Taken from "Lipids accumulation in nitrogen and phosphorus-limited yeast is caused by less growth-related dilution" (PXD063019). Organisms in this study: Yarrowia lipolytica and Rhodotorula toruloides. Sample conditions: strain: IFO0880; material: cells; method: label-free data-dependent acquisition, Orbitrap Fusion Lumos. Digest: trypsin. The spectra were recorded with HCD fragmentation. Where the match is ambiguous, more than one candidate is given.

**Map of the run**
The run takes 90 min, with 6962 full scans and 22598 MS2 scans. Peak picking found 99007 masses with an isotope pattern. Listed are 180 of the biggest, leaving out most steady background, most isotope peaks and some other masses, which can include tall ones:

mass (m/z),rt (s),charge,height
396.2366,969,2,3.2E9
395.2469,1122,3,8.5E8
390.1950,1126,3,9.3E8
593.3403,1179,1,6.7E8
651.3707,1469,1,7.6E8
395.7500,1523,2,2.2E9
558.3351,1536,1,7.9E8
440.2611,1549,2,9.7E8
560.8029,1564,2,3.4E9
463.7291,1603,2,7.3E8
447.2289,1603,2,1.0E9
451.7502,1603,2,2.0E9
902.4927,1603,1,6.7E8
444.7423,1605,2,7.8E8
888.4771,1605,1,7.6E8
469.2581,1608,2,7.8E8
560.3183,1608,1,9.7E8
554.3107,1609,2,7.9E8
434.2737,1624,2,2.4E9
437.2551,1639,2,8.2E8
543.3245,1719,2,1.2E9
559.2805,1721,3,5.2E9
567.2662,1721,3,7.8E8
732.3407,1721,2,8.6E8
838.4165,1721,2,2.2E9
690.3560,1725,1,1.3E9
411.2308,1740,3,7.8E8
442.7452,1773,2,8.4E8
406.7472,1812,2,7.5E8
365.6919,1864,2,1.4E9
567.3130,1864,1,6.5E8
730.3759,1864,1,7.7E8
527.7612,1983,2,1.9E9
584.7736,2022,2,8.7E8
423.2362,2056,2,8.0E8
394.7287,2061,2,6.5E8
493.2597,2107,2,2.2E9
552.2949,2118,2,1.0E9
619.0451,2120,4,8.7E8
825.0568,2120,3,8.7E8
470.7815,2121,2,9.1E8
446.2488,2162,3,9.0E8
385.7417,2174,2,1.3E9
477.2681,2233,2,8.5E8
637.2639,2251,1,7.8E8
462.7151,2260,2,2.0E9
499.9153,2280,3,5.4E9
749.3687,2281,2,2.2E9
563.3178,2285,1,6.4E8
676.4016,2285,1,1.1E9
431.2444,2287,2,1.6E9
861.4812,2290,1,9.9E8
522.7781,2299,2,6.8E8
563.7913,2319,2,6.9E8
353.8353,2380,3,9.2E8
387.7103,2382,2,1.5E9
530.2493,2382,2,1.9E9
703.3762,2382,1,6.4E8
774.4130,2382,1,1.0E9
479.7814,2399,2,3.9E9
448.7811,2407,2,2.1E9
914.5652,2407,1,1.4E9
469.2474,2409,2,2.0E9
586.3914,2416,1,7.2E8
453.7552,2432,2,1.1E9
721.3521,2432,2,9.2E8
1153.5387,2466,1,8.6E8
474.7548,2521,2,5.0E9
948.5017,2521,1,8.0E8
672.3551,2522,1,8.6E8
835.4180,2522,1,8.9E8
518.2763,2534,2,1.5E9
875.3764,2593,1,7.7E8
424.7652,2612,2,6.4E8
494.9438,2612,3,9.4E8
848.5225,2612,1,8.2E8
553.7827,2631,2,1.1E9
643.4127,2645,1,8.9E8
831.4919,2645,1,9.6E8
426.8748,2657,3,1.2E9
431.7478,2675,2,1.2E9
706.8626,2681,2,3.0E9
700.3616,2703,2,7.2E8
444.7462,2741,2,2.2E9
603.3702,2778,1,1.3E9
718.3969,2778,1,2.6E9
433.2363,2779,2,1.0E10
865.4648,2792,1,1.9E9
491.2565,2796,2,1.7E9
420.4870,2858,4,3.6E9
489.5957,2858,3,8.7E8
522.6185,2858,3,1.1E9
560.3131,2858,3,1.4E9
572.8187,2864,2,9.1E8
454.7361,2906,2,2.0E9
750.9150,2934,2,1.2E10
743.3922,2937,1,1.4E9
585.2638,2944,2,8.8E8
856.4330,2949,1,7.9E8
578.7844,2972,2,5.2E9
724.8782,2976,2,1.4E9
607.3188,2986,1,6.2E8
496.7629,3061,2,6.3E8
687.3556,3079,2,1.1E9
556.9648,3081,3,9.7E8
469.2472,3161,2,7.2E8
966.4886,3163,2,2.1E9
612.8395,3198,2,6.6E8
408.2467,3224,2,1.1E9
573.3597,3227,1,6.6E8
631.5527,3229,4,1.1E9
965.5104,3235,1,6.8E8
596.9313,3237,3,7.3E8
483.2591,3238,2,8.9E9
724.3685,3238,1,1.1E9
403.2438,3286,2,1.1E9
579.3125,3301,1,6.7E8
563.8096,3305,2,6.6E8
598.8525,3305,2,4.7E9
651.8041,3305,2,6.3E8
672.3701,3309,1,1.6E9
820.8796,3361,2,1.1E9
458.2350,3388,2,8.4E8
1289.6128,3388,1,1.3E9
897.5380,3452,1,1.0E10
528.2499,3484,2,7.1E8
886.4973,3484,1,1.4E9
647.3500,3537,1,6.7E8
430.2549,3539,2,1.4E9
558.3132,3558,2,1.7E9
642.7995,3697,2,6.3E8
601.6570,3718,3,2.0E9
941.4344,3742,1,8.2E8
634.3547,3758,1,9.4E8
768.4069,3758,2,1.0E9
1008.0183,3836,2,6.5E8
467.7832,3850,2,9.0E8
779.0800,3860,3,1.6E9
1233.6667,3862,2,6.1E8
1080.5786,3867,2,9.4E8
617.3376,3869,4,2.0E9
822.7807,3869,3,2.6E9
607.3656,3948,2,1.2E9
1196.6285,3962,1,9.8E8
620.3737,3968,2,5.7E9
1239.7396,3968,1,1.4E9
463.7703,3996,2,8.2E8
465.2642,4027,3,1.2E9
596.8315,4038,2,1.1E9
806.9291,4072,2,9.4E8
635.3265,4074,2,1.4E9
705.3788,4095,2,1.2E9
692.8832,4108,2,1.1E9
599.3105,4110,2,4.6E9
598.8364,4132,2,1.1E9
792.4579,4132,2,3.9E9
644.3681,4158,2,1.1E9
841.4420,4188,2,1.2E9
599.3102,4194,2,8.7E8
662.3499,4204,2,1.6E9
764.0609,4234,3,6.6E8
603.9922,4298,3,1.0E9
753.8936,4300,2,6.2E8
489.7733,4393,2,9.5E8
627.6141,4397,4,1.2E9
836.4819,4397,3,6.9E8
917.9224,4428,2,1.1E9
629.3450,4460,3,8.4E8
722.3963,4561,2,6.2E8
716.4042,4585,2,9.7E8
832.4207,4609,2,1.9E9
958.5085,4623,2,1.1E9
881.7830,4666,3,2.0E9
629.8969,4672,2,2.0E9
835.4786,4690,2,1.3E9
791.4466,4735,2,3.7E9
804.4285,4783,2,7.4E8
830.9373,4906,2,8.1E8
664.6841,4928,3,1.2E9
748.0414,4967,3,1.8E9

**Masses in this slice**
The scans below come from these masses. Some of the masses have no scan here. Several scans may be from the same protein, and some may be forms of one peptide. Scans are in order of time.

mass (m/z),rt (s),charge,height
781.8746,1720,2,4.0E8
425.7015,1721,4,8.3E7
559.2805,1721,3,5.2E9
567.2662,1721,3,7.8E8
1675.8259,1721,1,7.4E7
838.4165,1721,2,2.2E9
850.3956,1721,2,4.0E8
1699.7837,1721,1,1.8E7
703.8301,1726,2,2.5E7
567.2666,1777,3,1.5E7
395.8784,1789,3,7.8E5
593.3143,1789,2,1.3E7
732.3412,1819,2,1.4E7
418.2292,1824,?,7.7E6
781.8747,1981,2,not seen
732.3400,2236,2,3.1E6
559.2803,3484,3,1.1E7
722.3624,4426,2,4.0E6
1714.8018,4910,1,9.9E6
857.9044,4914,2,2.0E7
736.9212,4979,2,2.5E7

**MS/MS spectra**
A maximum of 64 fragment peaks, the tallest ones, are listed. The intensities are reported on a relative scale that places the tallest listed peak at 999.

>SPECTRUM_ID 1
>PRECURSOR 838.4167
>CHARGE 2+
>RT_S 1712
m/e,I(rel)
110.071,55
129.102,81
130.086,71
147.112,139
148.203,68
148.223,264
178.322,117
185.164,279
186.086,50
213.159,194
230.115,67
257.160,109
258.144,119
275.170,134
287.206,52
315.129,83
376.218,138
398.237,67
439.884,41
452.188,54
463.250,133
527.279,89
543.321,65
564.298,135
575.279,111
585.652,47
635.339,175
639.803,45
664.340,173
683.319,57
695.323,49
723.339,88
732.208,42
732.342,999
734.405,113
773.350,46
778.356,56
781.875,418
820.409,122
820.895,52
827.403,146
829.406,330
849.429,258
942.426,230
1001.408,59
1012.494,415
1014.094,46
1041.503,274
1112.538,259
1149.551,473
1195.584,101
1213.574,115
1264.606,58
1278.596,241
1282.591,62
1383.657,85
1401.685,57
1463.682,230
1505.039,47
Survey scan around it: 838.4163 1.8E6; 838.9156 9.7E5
Peak assignments: 110.07 imm H, 129.10 y1-H2O, 130.09 y1-NH3, 147.11 y1, 185.16 a2, 186.09 int(GQ), 213.16 b2, 230.12 int(TQ), 257.16 y2-H2O, 258.14 y2-NH3, 275.17 y2, 315.13 int(GQE), 376.22 y3, 398.24 b4, 452.19 int(GQEH), 463.25 y4, 527.28 b5, 564.30 y5, 575.28 y10²⁺, 635.34 y6, 639.80 y11²⁺, 664.34 b6, 695.32 y12-NH3²⁺, 723.34 y13-H2O²⁺, 732.34 y13²⁺, 734.41 y7, 773.35 y14-NH3²⁺, 781.88 y14²⁺, 827.40 b7, 829.41 prec-H2O²⁺, 849.43 y8, 942.43 b8, 1012.49 y9, 1041.50 b9, 1112.54 b10, 1149.55 y10, 1195.58 b11-H2O, 1213.57 b11, 1278.60 y11, 1282.59 b12-H2O, 1383.66 b13-H2O, 1463.68 y13
Assignment: IVGQEHYDVATSTQK
Estimated confidence: very strong

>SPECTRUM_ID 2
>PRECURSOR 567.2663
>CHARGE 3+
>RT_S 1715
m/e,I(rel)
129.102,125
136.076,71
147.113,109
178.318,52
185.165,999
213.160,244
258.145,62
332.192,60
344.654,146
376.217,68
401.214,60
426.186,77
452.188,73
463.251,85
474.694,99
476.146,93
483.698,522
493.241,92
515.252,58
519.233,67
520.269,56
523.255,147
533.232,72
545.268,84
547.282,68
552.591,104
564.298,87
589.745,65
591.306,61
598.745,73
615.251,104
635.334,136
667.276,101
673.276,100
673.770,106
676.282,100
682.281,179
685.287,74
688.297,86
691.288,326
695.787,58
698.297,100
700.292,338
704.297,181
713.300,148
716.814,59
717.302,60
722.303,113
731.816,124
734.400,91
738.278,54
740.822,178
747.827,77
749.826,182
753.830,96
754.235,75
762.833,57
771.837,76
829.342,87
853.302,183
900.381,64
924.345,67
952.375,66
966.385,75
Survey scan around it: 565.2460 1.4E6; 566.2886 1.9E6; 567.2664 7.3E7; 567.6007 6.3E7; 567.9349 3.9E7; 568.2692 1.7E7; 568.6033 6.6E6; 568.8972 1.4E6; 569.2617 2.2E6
Relative to scan 1, the neutral mass is about 23.96 Da heavier. The peaks in common include that scan's b2, y1, y3, y4, y5, y6 and y7. Shifted by that mass: that scan's b6 to 688.30, b8 to 966.39.
Peak assignments: 129.10 y1-H2O, 136.08 imm Y, 147.11 y1, 185.17 a2, 213.16 b2, 258.15 y2-NH3, 344.65 b6²⁺, 376.22 y3, 426.19 b7²⁺, 463.25 y4, 474.69 b8-H2O²⁺, 476.15 int(GQE[Cation:Al]H), 483.70 b8²⁺, 533.23 b9²⁺, 564.30 y5, 635.33 y6, 688.30 b6, 734.40 y7, 966.39 b8
Assignment: IVGQEHYDVATSTQK + an aluminium ion in place of three protons (+23.958 Da) (site open)
Estimated confidence: strong

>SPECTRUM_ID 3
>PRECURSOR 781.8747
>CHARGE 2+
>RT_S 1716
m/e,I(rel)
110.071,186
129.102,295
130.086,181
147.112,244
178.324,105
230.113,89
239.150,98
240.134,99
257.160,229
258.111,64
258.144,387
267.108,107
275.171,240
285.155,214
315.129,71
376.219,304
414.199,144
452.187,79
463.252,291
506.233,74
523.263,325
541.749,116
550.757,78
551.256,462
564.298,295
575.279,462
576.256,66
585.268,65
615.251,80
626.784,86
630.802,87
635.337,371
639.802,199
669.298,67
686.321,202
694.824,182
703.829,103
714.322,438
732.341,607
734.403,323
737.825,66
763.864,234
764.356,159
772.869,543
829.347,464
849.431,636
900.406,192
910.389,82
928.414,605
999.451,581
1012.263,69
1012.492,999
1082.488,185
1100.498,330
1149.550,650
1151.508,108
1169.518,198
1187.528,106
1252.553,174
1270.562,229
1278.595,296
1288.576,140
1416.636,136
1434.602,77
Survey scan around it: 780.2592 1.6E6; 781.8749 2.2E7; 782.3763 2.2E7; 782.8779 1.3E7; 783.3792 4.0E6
Compared with scan 1, the neutral mass is about 113.08 Da lighter. The two peak together, so the shorter may have broken off the longer in the ion source. Shared peaks include that scan's y7, y8, y9, y10, y10²⁺, y11, y11²⁺ and y13²⁺. Moved by the same mass: scan 1's b4 to 285.16 (b3 here), b5 to 414.20 (b4 here), b6 to 551.26 (b5 here), b7 to 714.32 (b6 here), b8 to 829.35 (b7 here).
Peak assignments: 110.07 imm H, 129.10 a2, 130.09 y1-NH3, 147.11 y1, 230.11 int(TQ), 257.16 a3, 258.14 y2-NH3, 267.11 int(EH), 275.17 y2, 285.16 b3, 315.13 int(GQE), 376.22 y3, 414.20 b4, 452.19 int(GQEH), 463.25 y4, 523.26 a5, 541.75 b10-H2O²⁺, 550.76 b10²⁺, 551.26 b5, 564.30 y5, 575.28 y10²⁺, 585.27 b11-H2O²⁺, 635.34 y6, 639.80 y11²⁺, 686.32 a6, 694.82 y12-H2O²⁺, 703.83 y12²⁺, 714.32 b6, 732.34 y13²⁺, 734.40 y7, 772.87 prec-H2O²⁺, 829.35 b7, 849.43 y8, 928.41 b8, 999.45 b9, 1012.49 y9, 1082.49 b10-H2O, 1100.50 b10, 1149.55 y10, 1169.52 b11-H2O, 1187.53 b11, 1270.56 b12-H2O, 1278.60 y11, 1288.58 b12, 1416.64 b13
Assignment: VGQEHYDVATSTQK
Estimated confidence: very strong

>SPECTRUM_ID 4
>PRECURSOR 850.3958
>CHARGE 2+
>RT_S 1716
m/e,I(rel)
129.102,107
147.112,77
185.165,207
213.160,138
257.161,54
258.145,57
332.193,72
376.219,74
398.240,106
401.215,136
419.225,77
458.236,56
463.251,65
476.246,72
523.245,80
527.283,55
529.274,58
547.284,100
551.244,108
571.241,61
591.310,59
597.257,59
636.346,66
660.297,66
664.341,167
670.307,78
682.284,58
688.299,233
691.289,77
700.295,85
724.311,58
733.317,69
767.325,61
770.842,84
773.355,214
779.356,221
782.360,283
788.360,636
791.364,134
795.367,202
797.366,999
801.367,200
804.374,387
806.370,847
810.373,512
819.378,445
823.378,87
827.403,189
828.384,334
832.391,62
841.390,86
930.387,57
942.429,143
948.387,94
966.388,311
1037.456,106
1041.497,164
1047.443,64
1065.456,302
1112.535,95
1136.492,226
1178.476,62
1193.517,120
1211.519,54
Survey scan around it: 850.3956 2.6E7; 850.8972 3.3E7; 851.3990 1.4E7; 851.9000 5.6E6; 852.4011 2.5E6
Same neutral mass as scan 2, at another charge and at about the same time. A modification may sit on another residue here, which would move the fragments between the two sites. Recurring here: scan 2's b2, b8, y1, y3 and y4.
Peak assignments: 129.10 y1-H2O, 147.11 y1, 185.17 a2, 213.16 b2, 257.16 y2-H2O, 258.15 y2-NH3, 376.22 y3, 398.24 b4, 463.25 y4, 527.28 b5, 636.35 a6, 664.34 b6, 810.37 b7-NH3, 827.40 b7, 841.39 prec-H2O²⁺, 948.39 b8-H2O, 966.39 b8, 1037.46 a9, 1047.44 b9-H2O, 1065.46 b9, 1136.49 b10
Assignment: IVGQEHYDVATSTQK and an aluminium ion in place of three protons (+23.958 Da), position not fixed by the fragments
Estimated confidence: strong

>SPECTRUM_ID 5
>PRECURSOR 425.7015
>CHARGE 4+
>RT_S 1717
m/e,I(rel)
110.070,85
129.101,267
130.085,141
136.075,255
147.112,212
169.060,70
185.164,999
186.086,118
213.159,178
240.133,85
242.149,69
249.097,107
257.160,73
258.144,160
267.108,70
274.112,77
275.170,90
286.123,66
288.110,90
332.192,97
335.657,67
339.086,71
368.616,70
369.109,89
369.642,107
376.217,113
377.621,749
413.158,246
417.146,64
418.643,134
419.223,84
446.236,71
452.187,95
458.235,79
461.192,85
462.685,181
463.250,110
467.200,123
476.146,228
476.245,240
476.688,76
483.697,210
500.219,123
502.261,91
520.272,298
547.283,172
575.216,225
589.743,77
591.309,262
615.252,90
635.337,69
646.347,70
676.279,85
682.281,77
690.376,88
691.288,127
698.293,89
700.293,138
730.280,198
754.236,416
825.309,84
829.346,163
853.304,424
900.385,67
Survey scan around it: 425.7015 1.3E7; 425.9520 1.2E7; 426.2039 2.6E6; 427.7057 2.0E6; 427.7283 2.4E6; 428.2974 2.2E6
Same neutral mass as scan 4, at another charge and at about the same time. A modification may sit on another residue here, which would move the fragments between the two sites. The peaks in common include scan 4's b2, y1, y3 and y4.
Peak assignments: 110.07 imm H, 129.10 y1-H2O, 130.09 y1-NH3, 136.08 imm Y, 147.11 y1, 185.16 a2, 213.16 b2, 257.16 y2-H2O, 258.14 y2-NH3, 275.17 y2, 339.09 int(GQE[Cation:Al]), 376.22 y3, 463.25 y4, 476.15 int(GQE[Cation:Al]H), 483.70 b8²⁺, 635.34 y6
Assignment: IVGQEHYDVATSTQK with an aluminium ion in place of three protons (+23.958 Da); the site is not settled
Estimated confidence: strong

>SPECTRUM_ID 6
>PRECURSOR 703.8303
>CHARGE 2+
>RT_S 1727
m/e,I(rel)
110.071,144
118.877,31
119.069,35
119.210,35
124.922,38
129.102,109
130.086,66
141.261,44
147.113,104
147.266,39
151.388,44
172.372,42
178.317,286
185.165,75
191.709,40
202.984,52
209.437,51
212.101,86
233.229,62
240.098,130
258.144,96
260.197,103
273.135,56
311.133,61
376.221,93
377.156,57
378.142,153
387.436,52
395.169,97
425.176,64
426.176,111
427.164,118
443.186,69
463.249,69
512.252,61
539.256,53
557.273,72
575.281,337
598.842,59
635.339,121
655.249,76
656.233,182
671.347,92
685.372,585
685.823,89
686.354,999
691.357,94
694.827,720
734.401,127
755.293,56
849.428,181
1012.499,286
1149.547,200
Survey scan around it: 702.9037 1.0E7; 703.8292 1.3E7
Against scan 3, the neutral mass is about 156.09 Da lighter. The peaks in common include scan 3's y3, y4, y6, y7, y8, y9, y10 and y10²⁺. Shifted by that mass: scan 3's b5 to 395.17 (b3 here).
Peak assignments: 110.07 imm H, 129.10 y1-H2O, 130.09 y1-NH3, 147.11 y1, 240.10 b2-H2O, 258.14 y2-NH3, 376.22 y3, 377.16 b3-H2O, 378.14 b3-NH3, 395.17 b3, 463.25 y4, 575.28 y10²⁺, 635.34 y6, 655.25 b5-H2O, 656.23 b5-NH3, 694.83 prec-H2O²⁺, 734.40 y7, 755.29 b6-NH3, 849.43 y8, 1012.50 y9, 1149.55 y10
Assignment: QEHYDVATSTQK
Estimated confidence: very strong

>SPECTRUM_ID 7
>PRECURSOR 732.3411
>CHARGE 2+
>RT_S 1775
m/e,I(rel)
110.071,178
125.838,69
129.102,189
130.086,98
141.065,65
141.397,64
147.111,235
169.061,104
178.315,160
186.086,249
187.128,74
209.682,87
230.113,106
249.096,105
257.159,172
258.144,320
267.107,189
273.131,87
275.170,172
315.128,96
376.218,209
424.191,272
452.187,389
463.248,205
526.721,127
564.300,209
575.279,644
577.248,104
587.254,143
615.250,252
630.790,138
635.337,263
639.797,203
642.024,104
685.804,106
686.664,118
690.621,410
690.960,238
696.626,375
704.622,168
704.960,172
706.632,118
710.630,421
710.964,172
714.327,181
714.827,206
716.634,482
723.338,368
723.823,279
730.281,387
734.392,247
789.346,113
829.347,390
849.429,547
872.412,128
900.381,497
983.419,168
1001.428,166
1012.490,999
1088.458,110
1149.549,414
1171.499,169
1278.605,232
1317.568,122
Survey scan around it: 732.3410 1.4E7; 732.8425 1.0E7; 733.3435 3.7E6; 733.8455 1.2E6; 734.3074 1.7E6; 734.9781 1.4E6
Against scan 6, this peptide measures about 57.02 Da heavier. The peaks in common include that scan's y3, y4, y6, y7, y8, y9, y10 and y10²⁺. Shifted by that mass: scan 6's b3 to 452.19 (b4 here).
Peak assignments: 110.07 imm H, 129.10 y1-H2O, 130.09 y1-NH3, 147.11 y1, 169.06 b2-NH3, 186.09 b2, 230.11 int(TQ), 249.10 int(EH-H2O), 257.16 y2-H2O, 258.14 y2-NH3, 267.11 int(EH), 275.17 y2, 315.13 b3, 376.22 y3, 424.19 a4, 452.19 b4, 463.25 y4, 564.30 y5, 575.28 y10²⁺, 587.25 a5, 615.25 b5, 630.79 y11-H2O²⁺, 635.34 y6, 639.80 y11²⁺, 723.34 prec-H2O²⁺, 723.82 prec-NH3²⁺, 730.28 b6, 734.39 y7, 829.35 b7, 849.43 y8, 900.38 b8, 983.42 b9-H2O, 1001.43 b9, 1012.49 y9, 1088.46 b10, 1149.55 y10, 1171.50 b11-H2O, 1278.61 y11, 1317.57 b12
Assignment: GQEHYDVATSTQK
Estimated confidence: very strong

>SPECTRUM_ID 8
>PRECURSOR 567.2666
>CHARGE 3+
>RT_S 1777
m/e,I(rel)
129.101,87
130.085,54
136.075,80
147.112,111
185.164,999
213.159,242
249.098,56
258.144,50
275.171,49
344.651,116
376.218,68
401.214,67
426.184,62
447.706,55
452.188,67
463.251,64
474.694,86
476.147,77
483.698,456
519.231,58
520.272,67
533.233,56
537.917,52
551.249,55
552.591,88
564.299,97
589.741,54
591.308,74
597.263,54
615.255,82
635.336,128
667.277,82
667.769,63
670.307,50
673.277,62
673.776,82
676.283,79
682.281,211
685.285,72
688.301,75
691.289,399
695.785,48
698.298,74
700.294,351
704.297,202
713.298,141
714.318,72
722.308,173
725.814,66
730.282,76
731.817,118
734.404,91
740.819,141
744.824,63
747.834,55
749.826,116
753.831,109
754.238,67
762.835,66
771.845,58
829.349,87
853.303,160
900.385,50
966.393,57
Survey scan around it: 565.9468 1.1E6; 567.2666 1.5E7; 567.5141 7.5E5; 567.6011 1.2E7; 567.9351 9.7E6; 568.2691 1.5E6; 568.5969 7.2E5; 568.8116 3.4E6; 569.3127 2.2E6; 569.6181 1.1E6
The same precursor as scan 2. Shared peaks include scan 2's b8²⁺, b9²⁺, y1, y3, y4, y5, y6 and y7.
Peak assignments: 129.10 y1-H2O, 130.09 y1-NH3, 136.08 imm Y, 147.11 y1, 185.16 a2, 213.16 b2, 258.14 y2-NH3, 275.17 y2, 344.65 b6²⁺, 376.22 y3, 426.18 b7²⁺, 463.25 y4, 474.69 b8-H2O²⁺, 476.15 int(GQE[Cation:Al]H), 483.70 b8²⁺, 533.23 b9²⁺, 564.30 y5, 635.34 y6, 688.30 b6, 734.40 y7, 966.39 b8
Assignment: IVGQEHYDVATSTQK + an aluminium ion in place of three protons (+23.958 Da) (site open)
Estimated confidence: strong

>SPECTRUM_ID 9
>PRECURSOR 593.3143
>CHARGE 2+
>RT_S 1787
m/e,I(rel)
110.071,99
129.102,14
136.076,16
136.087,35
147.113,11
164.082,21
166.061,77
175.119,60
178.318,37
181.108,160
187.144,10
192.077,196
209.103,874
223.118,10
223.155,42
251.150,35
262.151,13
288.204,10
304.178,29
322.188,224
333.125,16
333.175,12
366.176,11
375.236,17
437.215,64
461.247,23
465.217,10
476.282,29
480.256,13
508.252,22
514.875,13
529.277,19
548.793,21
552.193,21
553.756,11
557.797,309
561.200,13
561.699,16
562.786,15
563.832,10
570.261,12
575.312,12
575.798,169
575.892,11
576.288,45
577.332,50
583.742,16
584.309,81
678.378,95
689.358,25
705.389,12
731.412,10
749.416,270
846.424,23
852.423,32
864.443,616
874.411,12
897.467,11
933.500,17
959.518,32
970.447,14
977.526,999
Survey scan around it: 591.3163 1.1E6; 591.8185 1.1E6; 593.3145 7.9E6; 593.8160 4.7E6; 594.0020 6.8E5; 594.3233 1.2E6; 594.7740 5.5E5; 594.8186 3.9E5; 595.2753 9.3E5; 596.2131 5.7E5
Peak assignments: 110.07 imm H, 175.12 y1, 181.11 a2, 209.10 b2, 223.16 int(HL-CO), 251.15 int(HL), 262.15 y2, 304.18 b3-H2O, 322.19 b3, 366.18 int(HLD), 375.24 y3, 437.22 b4, 476.28 y4, 480.26 a5, 508.25 b5, 548.79 y10-H2O²⁺, 557.80 y10²⁺, 577.33 y5, 584.31 prec-H2O²⁺, 678.38 y6, 731.41 y7-H2O, 749.42 y7, 846.42 y8-H2O, 864.44 y8, 959.52 y9-H2O, 977.53 y9
Assignment: AHLDATTTLSR
Estimated confidence: very strong

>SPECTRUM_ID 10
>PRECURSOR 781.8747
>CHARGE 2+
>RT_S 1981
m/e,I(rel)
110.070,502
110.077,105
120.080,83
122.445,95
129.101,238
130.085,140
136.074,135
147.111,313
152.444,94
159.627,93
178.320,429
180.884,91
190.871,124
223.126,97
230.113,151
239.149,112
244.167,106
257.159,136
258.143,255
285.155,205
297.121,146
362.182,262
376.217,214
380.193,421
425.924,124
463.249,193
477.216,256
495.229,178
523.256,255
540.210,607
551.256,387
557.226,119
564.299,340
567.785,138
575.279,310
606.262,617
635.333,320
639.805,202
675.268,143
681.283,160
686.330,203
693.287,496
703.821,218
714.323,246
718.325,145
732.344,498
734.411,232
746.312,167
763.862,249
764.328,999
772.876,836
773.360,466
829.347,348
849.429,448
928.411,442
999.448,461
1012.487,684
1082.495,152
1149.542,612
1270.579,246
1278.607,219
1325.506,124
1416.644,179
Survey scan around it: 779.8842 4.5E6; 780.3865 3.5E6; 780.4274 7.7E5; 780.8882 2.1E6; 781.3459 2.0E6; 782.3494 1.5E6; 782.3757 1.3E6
The same precursor as scan 3, but 4 min later. Shared peaks include that scan's y8, y9, y10, y10²⁺, y11, y11²⁺, y12²⁺ and y13²⁺.
Peak assignments: 110.07 imm H, 129.10 a2, 130.09 y1-NH3, 136.07 imm Y, 147.11 y1, 230.11 int(TQ), 257.16 a3, 258.14 y2-NH3, 285.16 b3, 376.22 y3, 463.25 y4, 551.26 b5, 564.30 y5, 575.28 y10²⁺, 635.33 y6, 639.81 y11²⁺, 703.82 y12²⁺, 714.32 b6, 732.34 y13²⁺, 734.41 y7, 772.88 prec-H2O²⁺, 773.36 prec-NH3²⁺, 829.35 b7, 849.43 y8, 928.41 b8, 999.45 b9, 1012.49 y9, 1082.50 b10-H2O, 1149.54 y10, 1270.58 b12-H2O, 1278.61 y11, 1416.64 b13
Assignment: VGQEHYDVATSTQK
Estimated confidence: very strong

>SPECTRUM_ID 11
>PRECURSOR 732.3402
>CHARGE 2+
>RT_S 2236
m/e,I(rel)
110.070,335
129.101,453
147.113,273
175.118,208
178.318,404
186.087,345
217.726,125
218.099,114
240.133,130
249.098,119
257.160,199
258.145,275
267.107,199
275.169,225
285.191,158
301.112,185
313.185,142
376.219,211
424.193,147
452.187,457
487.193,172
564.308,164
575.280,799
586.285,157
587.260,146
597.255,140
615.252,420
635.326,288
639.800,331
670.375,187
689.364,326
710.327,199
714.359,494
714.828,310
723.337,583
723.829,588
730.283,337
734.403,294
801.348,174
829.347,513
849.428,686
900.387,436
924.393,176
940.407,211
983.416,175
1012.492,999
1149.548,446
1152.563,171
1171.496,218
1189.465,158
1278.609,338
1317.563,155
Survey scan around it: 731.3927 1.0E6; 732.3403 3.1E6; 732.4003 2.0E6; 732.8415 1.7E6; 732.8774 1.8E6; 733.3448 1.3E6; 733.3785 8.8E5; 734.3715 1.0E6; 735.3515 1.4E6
The same precursor as scan 7, but 8 min later. The peaks in common include that scan's y6, y7, y8, y9, y10, y10²⁺, y11 and y11²⁺.
Peak assignments: 110.07 imm H, 129.10 y1-H2O, 147.11 y1, 186.09 b2, 249.10 int(EH-H2O), 257.16 y2-H2O, 258.15 y2-NH3, 267.11 int(EH), 275.17 y2, 376.22 y3, 424.19 a4, 452.19 b4, 564.31 y5, 575.28 y10²⁺, 587.26 a5, 615.25 b5, 635.33 y6, 639.80 y11²⁺, 723.34 prec-H2O²⁺, 723.83 prec-NH3²⁺, 730.28 b6, 734.40 y7, 801.35 a7, 829.35 b7, 849.43 y8, 900.39 b8, 983.42 b9-H2O, 1012.49 y9, 1149.55 y10, 1171.50 b11-H2O, 1278.61 y11, 1317.56 b12
Assignment: GQEHYDVATSTQK
Estimated confidence: very strong

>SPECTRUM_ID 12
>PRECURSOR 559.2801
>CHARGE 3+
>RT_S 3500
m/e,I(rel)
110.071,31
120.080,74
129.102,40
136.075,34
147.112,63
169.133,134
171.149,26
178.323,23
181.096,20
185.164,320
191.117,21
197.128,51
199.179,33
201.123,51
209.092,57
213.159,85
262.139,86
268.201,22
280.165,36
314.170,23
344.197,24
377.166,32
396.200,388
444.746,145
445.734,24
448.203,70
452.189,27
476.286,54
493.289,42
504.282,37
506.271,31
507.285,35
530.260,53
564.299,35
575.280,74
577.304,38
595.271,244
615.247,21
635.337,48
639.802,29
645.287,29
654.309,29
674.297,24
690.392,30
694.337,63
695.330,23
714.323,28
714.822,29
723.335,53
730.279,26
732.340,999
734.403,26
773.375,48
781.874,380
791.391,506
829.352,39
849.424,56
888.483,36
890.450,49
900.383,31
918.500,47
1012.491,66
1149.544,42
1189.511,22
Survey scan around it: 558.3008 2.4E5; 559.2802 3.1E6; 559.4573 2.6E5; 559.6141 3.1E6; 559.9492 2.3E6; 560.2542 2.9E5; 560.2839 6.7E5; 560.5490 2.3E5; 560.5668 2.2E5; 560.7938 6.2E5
Same neutral mass as scan 1, in a different charge state, but 30 min later. The peaks in common include that scan's y7, y8, y9, y10, y10²⁺, y11²⁺, y13²⁺ and y14²⁺.
Peak assignments: 110.07 imm H, 129.10 y1-H2O, 136.08 imm Y, 147.11 y1, 185.16 a2, 213.16 b2, 452.19 int(GQEH), 564.30 y5, 575.28 y10²⁺, 635.34 y6, 639.80 y11²⁺, 723.34 y13-H2O²⁺, 732.34 y13²⁺, 734.40 y7, 781.87 y14²⁺, 849.42 y8, 1012.49 y9, 1149.54 y10
Assignment: IVGQEHYDVATSTQK
Estimated confidence: very strong

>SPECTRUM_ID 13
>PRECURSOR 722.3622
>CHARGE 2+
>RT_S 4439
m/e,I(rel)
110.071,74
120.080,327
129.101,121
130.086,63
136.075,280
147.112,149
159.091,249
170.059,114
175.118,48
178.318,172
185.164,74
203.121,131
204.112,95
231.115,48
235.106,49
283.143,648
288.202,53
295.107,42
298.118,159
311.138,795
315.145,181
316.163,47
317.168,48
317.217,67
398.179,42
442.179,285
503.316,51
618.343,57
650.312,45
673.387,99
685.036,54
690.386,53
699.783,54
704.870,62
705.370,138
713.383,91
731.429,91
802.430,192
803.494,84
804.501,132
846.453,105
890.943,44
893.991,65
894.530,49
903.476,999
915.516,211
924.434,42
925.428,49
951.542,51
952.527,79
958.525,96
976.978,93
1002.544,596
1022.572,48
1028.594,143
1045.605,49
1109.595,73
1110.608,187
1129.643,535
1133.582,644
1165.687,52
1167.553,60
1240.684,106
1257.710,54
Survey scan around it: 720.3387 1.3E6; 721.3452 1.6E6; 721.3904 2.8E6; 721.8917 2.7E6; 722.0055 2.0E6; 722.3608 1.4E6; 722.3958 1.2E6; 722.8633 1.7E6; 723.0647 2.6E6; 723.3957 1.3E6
Peak assignments: 120.08 imm F, 129.10 y1-H2O, 130.09 y1-NH3, 136.08 imm Y, 147.11 y1, 203.12 int(MV-CO), 231.12 int(MV), 283.14 a2, 311.14 b2, 317.22 y3, 442.18 b3, 503.32 y5, 618.34 y6, 731.43 y7, 846.45 y8, 903.48 y9, 1002.54 y10, 1133.58 y11
Assignment: FYMVGDIDSVVAK
Estimated confidence: very strong

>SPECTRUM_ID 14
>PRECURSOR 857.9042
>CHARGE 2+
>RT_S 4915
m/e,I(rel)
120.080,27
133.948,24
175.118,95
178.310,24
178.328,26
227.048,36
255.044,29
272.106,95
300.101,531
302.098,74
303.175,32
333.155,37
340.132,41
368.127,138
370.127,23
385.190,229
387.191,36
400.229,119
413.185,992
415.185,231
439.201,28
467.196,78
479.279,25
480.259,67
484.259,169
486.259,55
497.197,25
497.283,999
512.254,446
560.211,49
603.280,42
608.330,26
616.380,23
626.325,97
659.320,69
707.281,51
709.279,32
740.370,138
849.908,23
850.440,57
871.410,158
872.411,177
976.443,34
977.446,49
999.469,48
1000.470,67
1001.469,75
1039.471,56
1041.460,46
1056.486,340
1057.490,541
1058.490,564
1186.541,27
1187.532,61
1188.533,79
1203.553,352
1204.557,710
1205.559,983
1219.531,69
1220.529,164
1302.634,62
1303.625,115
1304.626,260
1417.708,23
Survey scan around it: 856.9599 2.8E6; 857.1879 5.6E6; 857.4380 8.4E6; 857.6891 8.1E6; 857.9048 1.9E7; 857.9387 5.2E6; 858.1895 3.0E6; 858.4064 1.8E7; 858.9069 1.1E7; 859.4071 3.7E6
Peak assignments: 120.08 imm F, 175.12 y1, 272.11 a2, 300.10 b2, 303.18 y3, 333.16 int(FGQ), 385.19 a3, 400.23 y4, 413.19 b3, 480.26 y5-NH3, 484.26 a4, 497.28 y5, 512.25 b4, 626.33 y6, 659.32 b5, 740.37 y7, 871.41 y8, 999.47 y9, 1039.47 y10-NH3, 1056.49 y10, 1186.54 y11-NH3, 1203.55 y11, 1302.63 y12
Assignment: C[Nethylmaleimide]ALVFGQMNEPPGAR
Estimated confidence: very strong

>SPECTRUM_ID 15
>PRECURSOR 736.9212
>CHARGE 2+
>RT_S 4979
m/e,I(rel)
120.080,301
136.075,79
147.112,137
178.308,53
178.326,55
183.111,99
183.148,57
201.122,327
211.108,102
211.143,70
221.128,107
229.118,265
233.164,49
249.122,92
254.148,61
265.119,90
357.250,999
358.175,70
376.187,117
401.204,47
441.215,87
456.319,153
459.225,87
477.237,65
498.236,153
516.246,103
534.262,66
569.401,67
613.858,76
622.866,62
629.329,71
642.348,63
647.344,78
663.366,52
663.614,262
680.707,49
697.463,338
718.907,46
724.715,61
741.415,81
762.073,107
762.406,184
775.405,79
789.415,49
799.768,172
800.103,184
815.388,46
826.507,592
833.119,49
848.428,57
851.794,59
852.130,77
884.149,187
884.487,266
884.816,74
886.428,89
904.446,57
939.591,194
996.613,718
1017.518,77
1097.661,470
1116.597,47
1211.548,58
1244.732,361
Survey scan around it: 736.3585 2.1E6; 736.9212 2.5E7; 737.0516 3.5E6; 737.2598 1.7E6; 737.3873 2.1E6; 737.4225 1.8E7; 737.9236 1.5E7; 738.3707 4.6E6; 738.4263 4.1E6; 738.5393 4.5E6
Peak assignments: 120.08 imm F, 147.11 y1, 183.15 int(PL-CO), 201.12 a2, 211.11 b2-H2O, 211.14 int(PL), 221.13 int(FT-CO), 229.12 b2, 249.12 int(FT), 357.25 y3, 358.18 b3-H2O, 376.19 b3, 401.20 int(TGIE), 456.32 y4, 459.23 b4-H2O, 477.24 b4, 516.25 b5-H2O, 534.26 b5, 569.40 y5, 613.86 y12-H2O²⁺, 622.87 y12²⁺, 629.33 b6-H2O, 647.34 b6, 697.46 y7, 815.39 b8-H2O, 826.51 y8, 886.43 b9-H2O, 904.45 b9, 939.59 y9, 996.61 y10, 1017.52 b10, 1097.66 y11, 1116.60 b11, 1244.73 y12
Assignment: EVFTGIEGALVPLK
Estimated confidence: very strong

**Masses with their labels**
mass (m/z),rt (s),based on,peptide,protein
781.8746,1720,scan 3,VGQEHYDVATSTQK,ATP synthase subunit beta (A0A061BL56)
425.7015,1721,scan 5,IVGQEHYDVATSTQK with an aluminium ion in place of three protons (+23.958 Da) (unlocalised),ATP synthase subunit beta (A0A061BL56)
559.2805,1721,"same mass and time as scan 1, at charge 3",IVGQEHYDVATSTQK,ATP synthase subunit beta (A0A061BL56)
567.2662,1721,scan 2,"IVGQEHYDVATSTQK plus an aluminium ion in place of three protons (+23.958 Da), site not determined",ATP synthase subunit beta (A0A061BL56)
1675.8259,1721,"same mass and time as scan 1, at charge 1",IVGQEHYDVATSTQK,ATP synthase subunit beta (A0A061BL56)
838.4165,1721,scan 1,IVGQEHYDVATSTQK,ATP synthase subunit beta (A0A061BL56)
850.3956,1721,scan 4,IVGQEHYDVATSTQK with an aluminium ion in place of three protons (+23.958 Da); the site is not settled,ATP synthase subunit beta (A0A061BL56)
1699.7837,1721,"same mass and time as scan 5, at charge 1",IVGQEHYDVATSTQK with an aluminium ion in place of three protons (+23.958 Da) (unlocalised),ATP synthase subunit beta (A0A061BL56)
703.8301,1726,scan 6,QEHYDVATSTQK,ATP synthase subunit beta (A0A061BL56)
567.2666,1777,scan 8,"IVGQEHYDVATSTQK and an aluminium ion in place of three protons (+23.958 Da), position not fixed by the fragments",ATP synthase subunit beta (A0A061BL56)
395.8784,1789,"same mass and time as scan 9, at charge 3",AHLDATTTLSR,ATP synthase subunit beta (A0A061BL56)
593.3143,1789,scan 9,AHLDATTTLSR,ATP synthase subunit beta (A0A061BL56)
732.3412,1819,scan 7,GQEHYDVATSTQK,ATP synthase subunit beta (A0A061BL56)
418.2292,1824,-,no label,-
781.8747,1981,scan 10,VGQEHYDVATSTQK,ATP synthase subunit beta (A0A061BL56)
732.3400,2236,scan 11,GQEHYDVATSTQK,ATP synthase subunit beta (A0A061BL56)
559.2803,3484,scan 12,IVGQEHYDVATSTQK,ATP synthase subunit beta (A0A061BL56)
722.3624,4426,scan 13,FYMVGDIDSVVAK,ATP synthase subunit beta (A0A061BL56)
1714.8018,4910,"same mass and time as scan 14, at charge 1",C[Nethylmaleimide]ALVFGQMNEPPGAR,ATP synthase subunit beta (A0A061BL56)
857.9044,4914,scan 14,C[Nethylmaleimide]ALVFGQMNEPPGAR,ATP synthase subunit beta (A0A061BL56)
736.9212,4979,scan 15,EVFTGIEGALVPLK,ATP synthase subunit beta (A0A061BL56)

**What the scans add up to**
- Scans 1, 2, 3, 4, 5, 6, 7, 8, 9, 10, 11, 12, 13, 14 and 15: 8 peptides of ATP synthase subunit beta (RHTO0S_15e02234g, A0A061BL56). These scans cover residues 273-287, 385-395, 420-434, 480-493 and 515-527 of its 539 residues.